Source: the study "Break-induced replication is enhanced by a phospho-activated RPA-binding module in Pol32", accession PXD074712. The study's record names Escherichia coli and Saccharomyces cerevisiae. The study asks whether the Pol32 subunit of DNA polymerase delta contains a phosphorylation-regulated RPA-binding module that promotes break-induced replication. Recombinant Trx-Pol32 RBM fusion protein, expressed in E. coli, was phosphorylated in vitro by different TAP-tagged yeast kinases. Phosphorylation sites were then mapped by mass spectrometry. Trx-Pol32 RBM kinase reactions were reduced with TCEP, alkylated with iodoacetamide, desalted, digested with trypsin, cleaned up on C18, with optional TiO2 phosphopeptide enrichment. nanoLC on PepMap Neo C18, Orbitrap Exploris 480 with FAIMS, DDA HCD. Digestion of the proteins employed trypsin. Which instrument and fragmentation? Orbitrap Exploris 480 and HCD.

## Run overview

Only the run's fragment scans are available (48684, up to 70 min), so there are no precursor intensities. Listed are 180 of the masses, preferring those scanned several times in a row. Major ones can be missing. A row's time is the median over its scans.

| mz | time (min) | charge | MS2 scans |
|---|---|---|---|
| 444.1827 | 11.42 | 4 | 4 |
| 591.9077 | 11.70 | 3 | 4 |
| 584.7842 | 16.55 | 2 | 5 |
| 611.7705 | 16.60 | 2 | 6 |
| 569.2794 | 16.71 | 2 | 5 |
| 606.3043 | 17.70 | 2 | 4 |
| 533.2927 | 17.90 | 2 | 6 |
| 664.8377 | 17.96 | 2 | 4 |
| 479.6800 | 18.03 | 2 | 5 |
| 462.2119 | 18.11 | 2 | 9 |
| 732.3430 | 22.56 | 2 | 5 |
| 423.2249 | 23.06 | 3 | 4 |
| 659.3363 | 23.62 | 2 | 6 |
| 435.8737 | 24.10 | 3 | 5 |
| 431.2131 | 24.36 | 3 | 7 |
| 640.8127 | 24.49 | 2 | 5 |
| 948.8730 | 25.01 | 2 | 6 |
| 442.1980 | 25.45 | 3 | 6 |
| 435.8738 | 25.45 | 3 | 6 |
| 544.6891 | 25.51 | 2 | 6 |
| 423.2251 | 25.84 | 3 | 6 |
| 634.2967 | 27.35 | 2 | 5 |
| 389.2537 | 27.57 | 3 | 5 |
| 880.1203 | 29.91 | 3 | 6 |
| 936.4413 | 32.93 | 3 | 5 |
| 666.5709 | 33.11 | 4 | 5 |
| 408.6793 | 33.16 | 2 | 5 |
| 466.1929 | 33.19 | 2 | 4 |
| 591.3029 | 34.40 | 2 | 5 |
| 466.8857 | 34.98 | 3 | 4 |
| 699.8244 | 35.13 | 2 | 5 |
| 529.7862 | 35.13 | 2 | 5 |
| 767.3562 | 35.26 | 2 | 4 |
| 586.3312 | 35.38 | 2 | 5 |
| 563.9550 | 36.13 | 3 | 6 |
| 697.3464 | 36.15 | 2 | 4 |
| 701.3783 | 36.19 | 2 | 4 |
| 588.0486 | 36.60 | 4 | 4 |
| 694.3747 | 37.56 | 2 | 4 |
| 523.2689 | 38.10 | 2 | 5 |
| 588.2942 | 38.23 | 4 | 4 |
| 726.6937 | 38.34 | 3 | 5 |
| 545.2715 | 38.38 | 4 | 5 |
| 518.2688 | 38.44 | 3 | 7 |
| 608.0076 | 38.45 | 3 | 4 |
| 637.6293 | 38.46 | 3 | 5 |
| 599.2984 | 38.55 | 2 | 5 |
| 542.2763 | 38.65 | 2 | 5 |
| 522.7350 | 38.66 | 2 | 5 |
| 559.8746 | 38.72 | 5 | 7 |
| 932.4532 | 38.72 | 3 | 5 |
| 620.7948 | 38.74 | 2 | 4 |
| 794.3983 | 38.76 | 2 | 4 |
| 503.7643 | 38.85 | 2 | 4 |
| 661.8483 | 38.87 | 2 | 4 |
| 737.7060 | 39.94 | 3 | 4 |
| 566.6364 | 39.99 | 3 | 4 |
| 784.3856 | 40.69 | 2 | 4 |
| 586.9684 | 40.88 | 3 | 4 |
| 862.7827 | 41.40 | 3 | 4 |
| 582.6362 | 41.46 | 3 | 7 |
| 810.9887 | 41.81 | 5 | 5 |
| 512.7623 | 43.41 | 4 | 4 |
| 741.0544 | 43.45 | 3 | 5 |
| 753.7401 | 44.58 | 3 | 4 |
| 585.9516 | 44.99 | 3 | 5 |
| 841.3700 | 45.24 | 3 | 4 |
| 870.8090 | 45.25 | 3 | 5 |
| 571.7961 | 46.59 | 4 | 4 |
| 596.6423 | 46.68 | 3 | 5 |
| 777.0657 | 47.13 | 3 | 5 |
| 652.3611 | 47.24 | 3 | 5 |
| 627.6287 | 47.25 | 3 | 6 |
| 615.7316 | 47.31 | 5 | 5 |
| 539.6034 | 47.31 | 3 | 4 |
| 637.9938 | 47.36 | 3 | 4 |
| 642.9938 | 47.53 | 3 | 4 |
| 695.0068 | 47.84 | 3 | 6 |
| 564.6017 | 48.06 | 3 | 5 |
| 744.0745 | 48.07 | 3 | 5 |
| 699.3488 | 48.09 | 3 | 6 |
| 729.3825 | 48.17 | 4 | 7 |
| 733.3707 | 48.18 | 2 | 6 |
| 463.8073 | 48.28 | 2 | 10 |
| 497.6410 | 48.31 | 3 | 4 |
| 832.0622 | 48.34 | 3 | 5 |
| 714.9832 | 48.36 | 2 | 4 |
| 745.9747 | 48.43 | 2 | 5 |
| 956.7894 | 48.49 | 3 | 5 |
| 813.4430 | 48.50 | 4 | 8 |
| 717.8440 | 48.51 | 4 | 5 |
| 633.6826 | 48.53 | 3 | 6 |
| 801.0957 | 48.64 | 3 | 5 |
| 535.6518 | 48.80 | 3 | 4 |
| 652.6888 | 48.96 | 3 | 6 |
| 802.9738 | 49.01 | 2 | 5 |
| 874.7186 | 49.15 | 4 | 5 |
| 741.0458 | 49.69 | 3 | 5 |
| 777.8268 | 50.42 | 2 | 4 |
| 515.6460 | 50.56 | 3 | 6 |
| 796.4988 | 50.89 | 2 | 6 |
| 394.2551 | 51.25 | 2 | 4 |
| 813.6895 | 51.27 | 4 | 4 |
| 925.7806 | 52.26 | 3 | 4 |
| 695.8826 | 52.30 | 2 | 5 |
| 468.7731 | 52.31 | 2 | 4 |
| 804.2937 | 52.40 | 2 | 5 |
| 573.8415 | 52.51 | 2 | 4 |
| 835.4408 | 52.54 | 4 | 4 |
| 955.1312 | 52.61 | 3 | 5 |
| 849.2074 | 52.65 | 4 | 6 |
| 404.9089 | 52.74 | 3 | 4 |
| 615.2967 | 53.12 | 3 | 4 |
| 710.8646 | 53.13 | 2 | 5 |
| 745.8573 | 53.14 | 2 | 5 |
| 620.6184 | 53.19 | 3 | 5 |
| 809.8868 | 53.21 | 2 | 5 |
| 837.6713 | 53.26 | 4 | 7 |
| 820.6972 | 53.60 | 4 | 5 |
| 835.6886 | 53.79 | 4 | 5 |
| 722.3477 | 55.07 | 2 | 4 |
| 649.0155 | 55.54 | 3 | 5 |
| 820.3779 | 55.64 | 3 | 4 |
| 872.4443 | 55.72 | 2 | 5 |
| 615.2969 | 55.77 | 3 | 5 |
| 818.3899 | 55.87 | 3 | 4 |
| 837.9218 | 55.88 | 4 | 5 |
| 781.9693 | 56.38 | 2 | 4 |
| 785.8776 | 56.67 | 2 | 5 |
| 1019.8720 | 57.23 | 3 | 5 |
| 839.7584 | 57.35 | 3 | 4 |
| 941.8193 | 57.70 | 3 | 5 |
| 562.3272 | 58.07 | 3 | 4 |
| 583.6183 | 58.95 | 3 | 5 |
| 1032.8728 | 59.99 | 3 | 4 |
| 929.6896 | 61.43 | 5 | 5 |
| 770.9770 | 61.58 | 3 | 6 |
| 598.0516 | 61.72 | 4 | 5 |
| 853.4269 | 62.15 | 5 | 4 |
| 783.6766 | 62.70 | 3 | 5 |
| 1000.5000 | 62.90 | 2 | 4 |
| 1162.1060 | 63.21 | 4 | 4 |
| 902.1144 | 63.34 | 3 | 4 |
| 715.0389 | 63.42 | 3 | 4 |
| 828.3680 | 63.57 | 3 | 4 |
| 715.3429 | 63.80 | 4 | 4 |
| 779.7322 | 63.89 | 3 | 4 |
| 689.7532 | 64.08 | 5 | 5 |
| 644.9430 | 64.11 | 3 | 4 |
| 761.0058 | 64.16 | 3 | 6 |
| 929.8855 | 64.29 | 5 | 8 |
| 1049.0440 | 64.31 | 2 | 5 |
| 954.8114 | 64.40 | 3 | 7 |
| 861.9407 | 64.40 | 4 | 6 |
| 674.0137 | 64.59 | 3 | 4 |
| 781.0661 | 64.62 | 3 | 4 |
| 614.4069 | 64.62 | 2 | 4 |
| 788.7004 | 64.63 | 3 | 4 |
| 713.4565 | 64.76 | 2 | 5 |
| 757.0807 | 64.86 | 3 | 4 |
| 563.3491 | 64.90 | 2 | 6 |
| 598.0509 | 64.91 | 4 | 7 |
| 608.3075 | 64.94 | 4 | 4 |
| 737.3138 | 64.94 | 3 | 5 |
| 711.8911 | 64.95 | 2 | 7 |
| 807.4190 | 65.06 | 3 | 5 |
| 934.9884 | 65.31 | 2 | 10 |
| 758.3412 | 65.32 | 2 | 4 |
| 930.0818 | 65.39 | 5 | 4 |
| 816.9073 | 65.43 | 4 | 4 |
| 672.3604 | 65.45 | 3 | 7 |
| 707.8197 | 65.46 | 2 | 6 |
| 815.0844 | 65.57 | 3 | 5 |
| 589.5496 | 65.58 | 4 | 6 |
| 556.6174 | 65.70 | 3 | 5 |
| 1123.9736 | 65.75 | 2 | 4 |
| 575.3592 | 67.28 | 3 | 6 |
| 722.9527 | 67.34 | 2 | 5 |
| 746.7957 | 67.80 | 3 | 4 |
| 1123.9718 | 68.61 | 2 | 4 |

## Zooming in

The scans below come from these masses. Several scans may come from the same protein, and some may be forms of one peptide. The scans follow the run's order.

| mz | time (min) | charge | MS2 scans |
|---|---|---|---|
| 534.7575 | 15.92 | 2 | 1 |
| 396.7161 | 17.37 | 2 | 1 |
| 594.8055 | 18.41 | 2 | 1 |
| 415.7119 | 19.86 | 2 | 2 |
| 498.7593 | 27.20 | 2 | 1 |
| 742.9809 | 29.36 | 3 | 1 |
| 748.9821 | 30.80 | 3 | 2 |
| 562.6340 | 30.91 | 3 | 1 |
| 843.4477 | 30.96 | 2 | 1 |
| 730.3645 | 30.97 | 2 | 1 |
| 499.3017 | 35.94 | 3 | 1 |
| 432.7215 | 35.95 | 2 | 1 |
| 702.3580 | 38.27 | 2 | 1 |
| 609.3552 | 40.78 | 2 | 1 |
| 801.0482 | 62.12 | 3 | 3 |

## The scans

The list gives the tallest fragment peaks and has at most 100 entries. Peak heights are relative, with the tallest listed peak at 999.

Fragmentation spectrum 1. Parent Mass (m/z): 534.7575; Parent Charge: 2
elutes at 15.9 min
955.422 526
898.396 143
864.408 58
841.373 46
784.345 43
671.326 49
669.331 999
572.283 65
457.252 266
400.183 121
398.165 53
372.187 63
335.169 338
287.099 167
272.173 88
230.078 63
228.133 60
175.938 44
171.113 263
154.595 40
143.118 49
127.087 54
Best hit: LGGGDPDANPR
Estimated confidence: almost certain
Peak labels: 143.118 is a2, 171.113 is b2, 228.133 is b3, 230.078 is internal-GGD, 272.173 is y2, 287.099 is internal-GGGD, 335.169 is y6^2, 372.187 is a5, 398.165 is internal-PDAN, 400.183 is b5, 457.252 is y4, 572.283 is y5, 669.331 is y6, 784.345 is y7, 841.373 is y8, 898.396 is y9, 955.422 is y10

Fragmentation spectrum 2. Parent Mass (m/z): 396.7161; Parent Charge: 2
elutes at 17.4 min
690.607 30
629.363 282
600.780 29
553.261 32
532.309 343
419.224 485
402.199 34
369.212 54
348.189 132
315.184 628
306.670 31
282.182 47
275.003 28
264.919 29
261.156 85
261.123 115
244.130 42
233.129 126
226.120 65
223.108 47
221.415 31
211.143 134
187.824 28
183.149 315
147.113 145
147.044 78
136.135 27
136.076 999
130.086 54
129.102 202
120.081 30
Best hit: YPIASNK
Estimated confidence: almost certain
Peak labels: 129.102 is y1-H2O, 130.086 is y1-NH3, 136.076 is immonium Y, 147.113 is y1, 183.149 is internal-PI-CO, 211.143 is internal-PI, 233.129 is a2, 244.130 is y2-NH3, 261.123 is b2, 261.156 is y2, 282.182 is internal-PIA, 306.670 is y6-NH3^2, 315.184 is y6^2, 348.189 is y3, 369.212 is internal-PIAS, 402.199 is y4-NH3, 419.224 is y4, 532.309 is y5, 629.363 is y6

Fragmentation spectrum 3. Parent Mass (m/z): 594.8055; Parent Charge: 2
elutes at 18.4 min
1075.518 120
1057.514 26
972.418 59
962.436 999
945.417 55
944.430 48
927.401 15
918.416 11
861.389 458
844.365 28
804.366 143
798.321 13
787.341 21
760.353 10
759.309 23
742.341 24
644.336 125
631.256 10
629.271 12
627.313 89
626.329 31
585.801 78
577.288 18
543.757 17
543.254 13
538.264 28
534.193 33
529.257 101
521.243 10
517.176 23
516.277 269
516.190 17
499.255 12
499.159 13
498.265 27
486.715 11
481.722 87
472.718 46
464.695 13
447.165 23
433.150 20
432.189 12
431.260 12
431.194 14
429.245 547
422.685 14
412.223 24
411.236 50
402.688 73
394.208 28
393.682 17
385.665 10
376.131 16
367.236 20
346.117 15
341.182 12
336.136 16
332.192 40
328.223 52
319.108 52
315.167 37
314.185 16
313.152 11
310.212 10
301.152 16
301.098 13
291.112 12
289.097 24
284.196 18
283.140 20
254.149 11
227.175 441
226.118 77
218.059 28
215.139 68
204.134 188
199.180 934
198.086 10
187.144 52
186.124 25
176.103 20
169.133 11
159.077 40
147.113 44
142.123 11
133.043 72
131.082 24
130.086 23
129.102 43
Best hit: ILTGC(+57.02)QSPQGK
Estimated confidence: almost certain
Peak labels: 129.102 is y1-H2O, 130.086 is y1-NH3, 131.082 is internal-TG-CO, 133.043 is immonium C(cam), 147.113 is y1, 159.077 is internal-TG, 186.124 is y2-H2O, 187.144 is internal-LT-CO, 199.180 is a2, 204.134 is y2, 215.139 is internal-LT, 218.059 is internal-GC(+57.02), 226.118 is internal-PQ, 227.175 is b2, 283.140 is internal-PQG, 289.097 is internal-C(+57.02)Q, 301.098 is internal-TGC(+57.02)-H2O, 310.212 is b3-H2O, 313.152 is internal-QSP, 314.185 is y3-H2O, 315.167 is y3-NH3, 319.108 is internal-TGC(+57.02), 328.223 is b3, 332.192 is y3, 346.117 is internal-GC(+57.02)Q, 367.236 is b4-H2O, 376.131 is internal-C(+57.02)QS, 393.682 is y7-H2O^2, 402.688 is y7^2, 411.236 is y4-H2O, 412.223 is y4-NH3, 422.685 is y8-NH3^2, 429.245 is y4, 431.194 is y8^2, 432.189 is internal-LTGC(+57.02), 433.150 is internal-GC(+57.02)QS, 447.165 is internal-TGC(+57.02)Q, 472.718 is y9-H2O^2, 481.722 is y9^2, 498.265 is y5-H2O, 499.255 is y5-NH3, 516.277 is y5, 529.257 is y10-H2O^2, 538.264 is y10^2, 585.801 is p-H2O^2, 626.329 is y6-H2O, 627.313 is y6-NH3, 644.336 is y6, 787.341 is y7-NH3, 804.366 is y7, 844.365 is y8-NH3, 861.389 is y8, 944.430 is y9-H2O, 945.417 is y9-NH3, 962.436 is y9, 1057.514 is y10-H2O, 1075.518 is y10

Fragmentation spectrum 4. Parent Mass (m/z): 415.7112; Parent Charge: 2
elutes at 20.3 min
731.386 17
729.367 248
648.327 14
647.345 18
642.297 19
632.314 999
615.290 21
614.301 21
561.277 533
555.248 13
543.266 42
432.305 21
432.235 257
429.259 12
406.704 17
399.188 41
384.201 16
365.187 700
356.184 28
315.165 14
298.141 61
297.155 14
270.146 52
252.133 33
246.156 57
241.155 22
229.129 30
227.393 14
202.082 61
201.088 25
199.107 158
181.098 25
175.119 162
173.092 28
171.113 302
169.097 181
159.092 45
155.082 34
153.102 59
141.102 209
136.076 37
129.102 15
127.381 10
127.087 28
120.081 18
Best hit: TPAEWAR
Estimated confidence: almost certain
Peak labels: 141.102 is internal-PA-CO, 159.092 is immonium W, 169.097 is internal-PA, 171.113 is a2, 173.092 is internal-AE-CO, 175.119 is y1, 181.098 is b2-H2O, 199.107 is b2, 201.088 is internal-AE, 229.129 is y2-NH3, 246.156 is y2, 252.133 is b3-H2O, 270.146 is b3, 298.141 is internal-PAE, 356.184 is y6-H2O^2, 365.187 is y6^2, 399.188 is b4, 406.704 is p-H2O^2, 432.235 is y3, 543.266 is y4-H2O, 561.277 is y4, 614.301 is y5-H2O, 615.290 is y5-NH3, 632.314 is y5, 729.367 is y6

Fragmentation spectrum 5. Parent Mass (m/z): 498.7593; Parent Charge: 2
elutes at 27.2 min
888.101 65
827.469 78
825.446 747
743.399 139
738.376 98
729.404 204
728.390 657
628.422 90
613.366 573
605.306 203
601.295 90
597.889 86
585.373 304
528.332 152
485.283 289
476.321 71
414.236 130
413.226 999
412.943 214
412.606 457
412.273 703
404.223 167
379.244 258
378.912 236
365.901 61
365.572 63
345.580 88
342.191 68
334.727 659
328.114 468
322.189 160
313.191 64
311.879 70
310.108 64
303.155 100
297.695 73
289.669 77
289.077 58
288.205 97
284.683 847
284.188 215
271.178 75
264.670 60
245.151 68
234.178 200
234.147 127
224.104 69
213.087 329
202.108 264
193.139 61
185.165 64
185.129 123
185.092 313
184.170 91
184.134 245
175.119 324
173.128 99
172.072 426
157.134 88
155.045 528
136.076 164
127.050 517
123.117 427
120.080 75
Best hit: GNPDDPLLR
Estimated confidence: almost certain
Peak labels: 155.045 is b2-NH3, 172.072 is b2, 175.119 is y1, 271.178 is y2-NH3, 288.205 is y2, 328.114 is internal-PDD, 404.223 is y7-H2O^2, 413.226 is y7^2, 613.366 is y5, 728.390 is y6, 825.446 is y7

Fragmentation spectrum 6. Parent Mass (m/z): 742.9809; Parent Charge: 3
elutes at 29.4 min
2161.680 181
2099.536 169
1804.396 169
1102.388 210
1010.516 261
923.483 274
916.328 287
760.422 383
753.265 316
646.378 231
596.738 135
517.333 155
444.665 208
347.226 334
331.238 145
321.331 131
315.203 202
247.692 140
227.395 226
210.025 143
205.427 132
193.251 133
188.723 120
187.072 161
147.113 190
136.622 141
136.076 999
Best hit: MDGHT(-18.01)DNYGEDSYNEGLSLK
Estimated confidence: less likely
Runners-up: MDGHTD(-18.01)NYGEDSYNEGLSLK (less likely); MD(-18.01)GHTDNYGEDSYNEGLSLK (less likely)
Peak labels for the leading candidate: 136.076 is immonium Y, 147.113 is y1, 187.072 is internal-GE, 347.226 is y3, 517.333 is y5, 646.378 is y6, 753.265 is b7, 760.422 is y7, 916.328 is b8, 923.483 is y8, 1010.516 is y9, 1102.388 is b10

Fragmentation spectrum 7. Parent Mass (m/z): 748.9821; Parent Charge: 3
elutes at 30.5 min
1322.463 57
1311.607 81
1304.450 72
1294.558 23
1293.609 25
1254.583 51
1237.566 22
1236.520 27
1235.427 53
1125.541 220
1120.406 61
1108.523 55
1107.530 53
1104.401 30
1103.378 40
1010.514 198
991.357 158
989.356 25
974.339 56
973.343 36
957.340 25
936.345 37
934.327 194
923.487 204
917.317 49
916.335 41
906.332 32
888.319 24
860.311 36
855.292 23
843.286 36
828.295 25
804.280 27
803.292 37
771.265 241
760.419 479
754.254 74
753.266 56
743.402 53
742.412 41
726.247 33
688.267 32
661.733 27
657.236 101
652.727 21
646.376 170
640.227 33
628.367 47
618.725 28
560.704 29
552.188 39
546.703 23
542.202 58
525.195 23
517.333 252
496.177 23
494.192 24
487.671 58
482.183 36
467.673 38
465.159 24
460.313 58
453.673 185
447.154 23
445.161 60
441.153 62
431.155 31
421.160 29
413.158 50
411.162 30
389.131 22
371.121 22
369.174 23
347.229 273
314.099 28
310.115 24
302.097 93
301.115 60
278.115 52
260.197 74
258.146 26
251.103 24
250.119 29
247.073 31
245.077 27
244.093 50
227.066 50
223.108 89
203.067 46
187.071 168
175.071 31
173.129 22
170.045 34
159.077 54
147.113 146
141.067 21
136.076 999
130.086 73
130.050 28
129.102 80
Best hit: MDGHTDNYGEDSYNEGLSLK
Estimated confidence: almost certain
Peak labels: 129.102 is y1-H2O, 130.086 is y1-NH3, 136.076 is immonium Y, 147.113 is y1, 159.077 is internal-GE-CO, 175.071 is internal-DS-CO, 187.071 is internal-GE, 203.067 is internal-DS, 223.108 is internal-SY-CO, 227.066 is internal-ED-H2O, 244.093 is internal-NE, 245.077 is internal-ED, 247.073 is b2, 250.119 is internal-NY-CO, 251.103 is internal-SY, 258.146 is internal-GLS, 260.197 is y2, 278.115 is internal-NY, 301.115 is internal-NEG, 302.097 is internal-GED, 310.115 is internal-DGH, 347.229 is y3, 389.131 is internal-GEDS, 411.162 is internal-DGHT, 413.158 is a4, 441.153 is b4, 460.313 is y4, 465.159 is internal-YGED, 467.673 is b8^2, 487.671 is b9-NH3^2, 496.177 is b9^2, 517.333 is y5, 542.202 is b5, 552.188 is b10-NH3^2, 560.704 is b10^2, 628.367 is y6-H2O, 646.376 is y6, 652.727 is b12-H2O^2, 661.733 is b12^2, 742.412 is y7-H2O, 753.266 is b7-H2O, 760.419 is y7, 771.265 is b7, 917.317 is b8-NH3, 923.487 is y8, 934.327 is b8, 973.343 is b9-H2O, 974.339 is b9-NH3, 991.357 is b9, 1010.514 is y9, 1103.378 is b10-NH3, 1107.530 is y10-H2O, 1108.523 is y10-NH3, 1120.406 is b10, 1125.541 is y10, 1235.427 is b11, 1237.566 is y11-NH3, 1254.583 is y11, 1304.450 is b12-H2O, 1311.607 is y12, 1322.463 is b12

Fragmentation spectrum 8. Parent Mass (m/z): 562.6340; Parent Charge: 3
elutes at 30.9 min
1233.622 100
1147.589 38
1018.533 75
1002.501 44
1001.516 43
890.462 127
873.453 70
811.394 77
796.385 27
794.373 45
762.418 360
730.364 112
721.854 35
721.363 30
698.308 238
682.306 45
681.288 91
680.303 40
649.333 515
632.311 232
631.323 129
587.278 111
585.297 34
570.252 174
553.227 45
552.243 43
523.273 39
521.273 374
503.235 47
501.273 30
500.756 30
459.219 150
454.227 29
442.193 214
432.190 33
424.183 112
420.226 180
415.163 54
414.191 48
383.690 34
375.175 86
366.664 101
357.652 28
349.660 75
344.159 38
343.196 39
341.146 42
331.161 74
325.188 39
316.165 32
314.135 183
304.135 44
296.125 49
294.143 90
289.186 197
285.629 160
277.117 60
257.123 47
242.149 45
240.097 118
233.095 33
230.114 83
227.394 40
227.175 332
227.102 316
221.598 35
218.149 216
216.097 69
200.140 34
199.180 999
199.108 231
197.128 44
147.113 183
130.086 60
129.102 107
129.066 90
Best hit: LLPESQQQIQTMAAK
Estimated confidence: almost certain
Peak labels: 129.102 is y1-H2O, 130.086 is y1-NH3, 147.113 is y1, 199.108 is internal-PE-CO, 199.180 is a2, 200.140 is y2-H2O, 216.097 is internal-SQ, 218.149 is y2, 227.102 is internal-PE, 227.175 is b2, 230.114 is internal-QT, 233.095 is internal-TM, 242.149 is internal-QI, 257.123 is internal-QQ, 289.186 is y3, 296.125 is internal-PES-H2O, 304.135 is internal-TMA, 314.135 is internal-PES, 316.165 is y6-H2O^2, 325.188 is internal-IQT-H2O, 343.196 is internal-IQT, 420.226 is y4, 432.190 is internal-QTMA, 442.193 is internal-PESQ, 521.273 is y5, 570.252 is internal-PESQQ, 631.323 is y6-H2O, 632.311 is y6-NH3, 649.333 is y6, 698.308 is internal-PESQQQ, 721.363 is y13-H2O^2, 721.854 is y13-NH3^2, 730.364 is y13^2, 762.418 is y7, 873.453 is y8-NH3, 1018.533 is y9, 1233.622 is y11

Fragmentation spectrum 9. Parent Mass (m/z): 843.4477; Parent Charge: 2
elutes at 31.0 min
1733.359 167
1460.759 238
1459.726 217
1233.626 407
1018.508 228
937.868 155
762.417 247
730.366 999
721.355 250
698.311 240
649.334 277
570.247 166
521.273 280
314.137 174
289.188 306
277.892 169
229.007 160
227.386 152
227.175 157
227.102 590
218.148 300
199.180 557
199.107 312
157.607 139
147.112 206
The same neutral mass as scan 8, at another charge and at about the same time. The peaks in common include scan 8's y1, y2, y3, y5, y6, y7, y11 and y13^2.
Best hit: LLPESQQQIQTMAAK
Estimated confidence: almost certain
Peak labels: 147.112 is y1, 199.107 is internal-PE-CO, 199.180 is a2, 218.148 is y2, 227.102 is internal-PE, 227.175 is b2, 289.188 is y3, 521.273 is y5, 570.247 is internal-PESQQ, 649.334 is y6, 698.311 is internal-PESQQQ, 721.355 is y13-H2O^2, 730.366 is y13^2, 762.417 is y7, 1233.626 is y11, 1459.726 is y13

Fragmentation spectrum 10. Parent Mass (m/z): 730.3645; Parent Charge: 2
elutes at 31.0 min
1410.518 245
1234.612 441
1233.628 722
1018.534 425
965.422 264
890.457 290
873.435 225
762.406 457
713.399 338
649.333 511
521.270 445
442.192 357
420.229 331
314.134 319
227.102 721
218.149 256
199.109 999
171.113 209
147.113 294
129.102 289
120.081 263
Compared with scan 8, this peptide measures about 226.17 Da lighter. Shared peaks include that scan's y1, y2, y4, y5, y6, y9 and y11.
Best hit: PESQQQIQTMAAK
Estimated confidence: almost certain
Peak labels: 129.102 is y1-H2O, 147.113 is y1, 199.109 is a2, 218.149 is y2, 227.102 is b2, 314.134 is b3, 420.229 is y4, 442.192 is b4, 521.270 is y5, 649.333 is y6, 1018.534 is y9, 1233.628 is y11

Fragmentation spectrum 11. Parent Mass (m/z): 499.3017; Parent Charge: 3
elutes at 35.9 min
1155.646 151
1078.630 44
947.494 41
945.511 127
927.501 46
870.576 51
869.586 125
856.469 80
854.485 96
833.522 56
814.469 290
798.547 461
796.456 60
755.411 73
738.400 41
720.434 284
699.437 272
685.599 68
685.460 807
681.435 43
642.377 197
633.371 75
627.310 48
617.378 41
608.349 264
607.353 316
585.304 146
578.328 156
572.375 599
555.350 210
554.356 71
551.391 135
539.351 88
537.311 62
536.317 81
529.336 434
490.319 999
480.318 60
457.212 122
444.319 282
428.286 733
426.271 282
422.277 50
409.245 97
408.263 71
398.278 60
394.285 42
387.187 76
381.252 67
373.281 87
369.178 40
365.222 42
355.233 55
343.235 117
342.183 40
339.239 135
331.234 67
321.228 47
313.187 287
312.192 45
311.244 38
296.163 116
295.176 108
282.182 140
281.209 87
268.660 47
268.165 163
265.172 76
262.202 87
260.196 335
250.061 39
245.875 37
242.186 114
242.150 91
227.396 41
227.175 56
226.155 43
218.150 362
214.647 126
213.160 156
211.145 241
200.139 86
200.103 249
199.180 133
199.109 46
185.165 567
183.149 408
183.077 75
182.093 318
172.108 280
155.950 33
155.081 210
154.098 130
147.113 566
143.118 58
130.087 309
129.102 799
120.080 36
Best hit: VIKPIMDGLTPIAK
Estimated confidence: almost certain
Peak labels: 129.102 is y1-H2O, 130.087 is y1-NH3, 147.113 is y1, 185.165 is a2, 200.139 is y2-H2O, 211.145 is b4-NH3^2, 213.160 is b2, 214.647 is y4^2, 218.150 is y2, 265.172 is y5^2, 282.182 is internal-PIA, 312.192 is internal-LTP, 331.234 is y3, 339.239 is internal-IKP, 342.183 is internal-PIM, 387.187 is internal-DGLT, 428.286 is y4, 457.212 is internal-PIMD, 529.336 is y5, 551.391 is b5, 578.328 is y11^2, 633.371 is y12-H2O^2, 642.377 is y12^2, 681.435 is y7-H2O, 699.437 is y7, 796.456 is y8-H2O, 814.469 is y8, 854.485 is b8, 927.501 is y9-H2O, 945.511 is y9, 1155.646 is y11
Probable co-eluting peptide: QAIIQAIIK/2 at m/z 499.32, with 200.103 is b2, 260.196 is y2, 313.187 is b3, 373.281 is y3, 426.271 is b4, 444.319 is y4, 572.375 is y5, 685.460 is y6, 798.547 is y7, 869.586 is y8

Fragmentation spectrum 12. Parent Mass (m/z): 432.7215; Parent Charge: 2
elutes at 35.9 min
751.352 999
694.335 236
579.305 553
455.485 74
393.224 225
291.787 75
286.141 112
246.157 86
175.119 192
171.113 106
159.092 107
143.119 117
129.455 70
Best hit: LGDWFAR
Estimated confidence: almost certain
Peak labels: 143.119 is a2, 159.092 is immonium W, 171.113 is b2, 175.119 is y1, 246.157 is y2, 286.141 is b3, 393.224 is y3, 579.305 is y4, 694.335 is y5, 751.352 is y6

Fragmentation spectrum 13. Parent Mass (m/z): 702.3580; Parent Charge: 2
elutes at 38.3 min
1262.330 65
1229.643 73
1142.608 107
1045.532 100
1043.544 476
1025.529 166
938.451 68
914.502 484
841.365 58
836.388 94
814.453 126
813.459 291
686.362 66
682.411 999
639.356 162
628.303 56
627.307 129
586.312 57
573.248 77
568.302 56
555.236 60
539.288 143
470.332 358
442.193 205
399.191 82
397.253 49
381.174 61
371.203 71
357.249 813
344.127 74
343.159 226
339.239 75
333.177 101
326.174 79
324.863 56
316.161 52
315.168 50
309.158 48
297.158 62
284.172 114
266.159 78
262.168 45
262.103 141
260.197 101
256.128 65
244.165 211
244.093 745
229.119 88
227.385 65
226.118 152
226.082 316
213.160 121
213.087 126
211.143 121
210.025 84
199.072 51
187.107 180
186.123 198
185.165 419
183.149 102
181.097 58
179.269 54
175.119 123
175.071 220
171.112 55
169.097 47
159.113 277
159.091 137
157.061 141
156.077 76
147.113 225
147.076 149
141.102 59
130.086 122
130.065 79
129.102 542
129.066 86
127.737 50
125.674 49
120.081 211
Best hit: SSSVETMPDLPLK
Estimated confidence: almost certain
Peak labels: 129.102 is y1-H2O, 130.086 is y1-NH3, 147.076 is a2, 147.113 is y1, 157.061 is b2-H2O, 159.113 is internal-SV-CO, 169.097 is internal-SV-H2O, 175.071 is b2, 183.149 is internal-LP-CO, 187.107 is internal-SV, 211.143 is internal-LP, 213.087 is internal-PD, 229.119 is internal-VE, 244.093 is b3-H2O, 260.197 is y2, 262.103 is b3, 326.174 is internal-PDL, 339.239 is y3-H2O, 343.159 is b4-H2O, 344.127 is internal-MPD, 357.249 is y3, 470.332 is y4, 573.248 is b6-H2O, 682.411 is y6, 813.459 is y7, 914.502 is y8, 1025.529 is y9-H2O, 1043.544 is y9, 1142.608 is y10, 1229.643 is y11

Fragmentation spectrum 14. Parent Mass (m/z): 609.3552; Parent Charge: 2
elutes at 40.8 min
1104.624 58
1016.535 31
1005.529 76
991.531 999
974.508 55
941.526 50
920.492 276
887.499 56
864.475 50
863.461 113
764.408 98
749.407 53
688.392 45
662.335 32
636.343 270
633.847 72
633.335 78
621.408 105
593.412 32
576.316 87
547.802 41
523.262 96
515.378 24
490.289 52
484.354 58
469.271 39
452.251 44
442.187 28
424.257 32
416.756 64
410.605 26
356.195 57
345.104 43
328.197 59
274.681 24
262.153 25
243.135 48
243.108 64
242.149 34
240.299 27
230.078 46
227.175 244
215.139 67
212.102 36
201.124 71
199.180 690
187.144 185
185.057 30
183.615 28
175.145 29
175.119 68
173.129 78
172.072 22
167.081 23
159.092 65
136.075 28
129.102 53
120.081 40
Best hit: IIAGNIINFSR
Estimated confidence: almost certain
Peak labels: 120.081 is immonium F, 172.072 is internal-GN, 175.119 is y1, 199.180 is a2, 227.175 is b2, 242.149 is internal-IAG, 243.108 is internal-AGN, 262.153 is y2, 356.195 is internal-IAGN, 452.251 is b5-NH3, 469.271 is b5, 523.262 is y4, 636.343 is y5, 863.461 is y7, 920.492 is y8, 974.508 is y9-NH3, 991.531 is y9, 1104.624 is y10

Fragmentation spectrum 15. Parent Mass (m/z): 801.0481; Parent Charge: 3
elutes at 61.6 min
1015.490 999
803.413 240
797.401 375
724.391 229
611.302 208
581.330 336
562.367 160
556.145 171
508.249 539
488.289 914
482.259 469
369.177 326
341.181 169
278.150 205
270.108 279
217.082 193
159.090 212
Best hit: IEPGDVLVTDMTDPDWEPIMK
Estimated confidence: highly likely
Peak labels: 159.090 is immonium W, 217.082 is internal-TD, 270.108 is internal-PGD, 278.150 is y2, 369.177 is internal-PGDV, 482.259 is internal-PGDVL, 488.289 is y4, 508.249 is y8^2, 581.330 is internal-PGDVLV, 611.302 is b6, 724.391 is b7, 803.413 is y6, 1015.490 is y8

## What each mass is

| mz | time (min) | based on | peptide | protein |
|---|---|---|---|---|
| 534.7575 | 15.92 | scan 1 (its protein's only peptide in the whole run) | LGGGDPDANPR | yebC (rests on one peptide) |
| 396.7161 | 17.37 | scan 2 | YPIASNK | yfiB |
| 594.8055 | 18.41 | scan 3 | ILTGC(+57.02)QSPQGK | yfiB |
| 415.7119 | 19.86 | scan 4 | TPAEWAR | ibaG |
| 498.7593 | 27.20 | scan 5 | GNPDDPLLR | epmB |
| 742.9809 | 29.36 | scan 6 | MDGHT(-18.01)DNYGEDSYNEGLSLK (site uncertain) | yfiB |
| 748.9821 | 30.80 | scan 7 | MDGHTDNYGEDSYNEGLSLK | yfiB |
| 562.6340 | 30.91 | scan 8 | LLPESQQQIQTMAAK | yfiB |
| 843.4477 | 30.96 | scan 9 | LLPESQQQIQTMAAK | yfiB |
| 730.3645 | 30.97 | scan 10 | PESQQQIQTMAAK | yfiB |
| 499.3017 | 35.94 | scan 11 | VIKPIMDGLTPIAK | gatC |
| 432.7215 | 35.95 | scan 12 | LGDWFAR | gatC |
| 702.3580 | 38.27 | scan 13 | SSSVETMPDLPLK | ppsA |
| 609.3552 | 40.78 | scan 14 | IIAGNIINFSR | mscS |
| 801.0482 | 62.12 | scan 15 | IEPGDVLVTDMTDPDWEPIMK | ppsA |

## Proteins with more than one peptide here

- Scans 2, 3, 6, 7, 8, 9 and 10: 5 peptides of Putative lipoprotein YfiB (yfiB, P07021). These scans cover residues 15-25, 63-77, 88-107 and 136-142 of its 160 residues.
- Scans 11 and 12: 2 peptides of PTS system galactitol-specific EIIC component (gatC, P69832). These scans cover residues 160-166 and 263-276 of its 451 residues.
- Scans 13 and 15: 2 peptides of Phosphoenolpyruvate synthase (ppsA, P23538). These scans cover residues 386-406 and 473-485 of its 792 residues.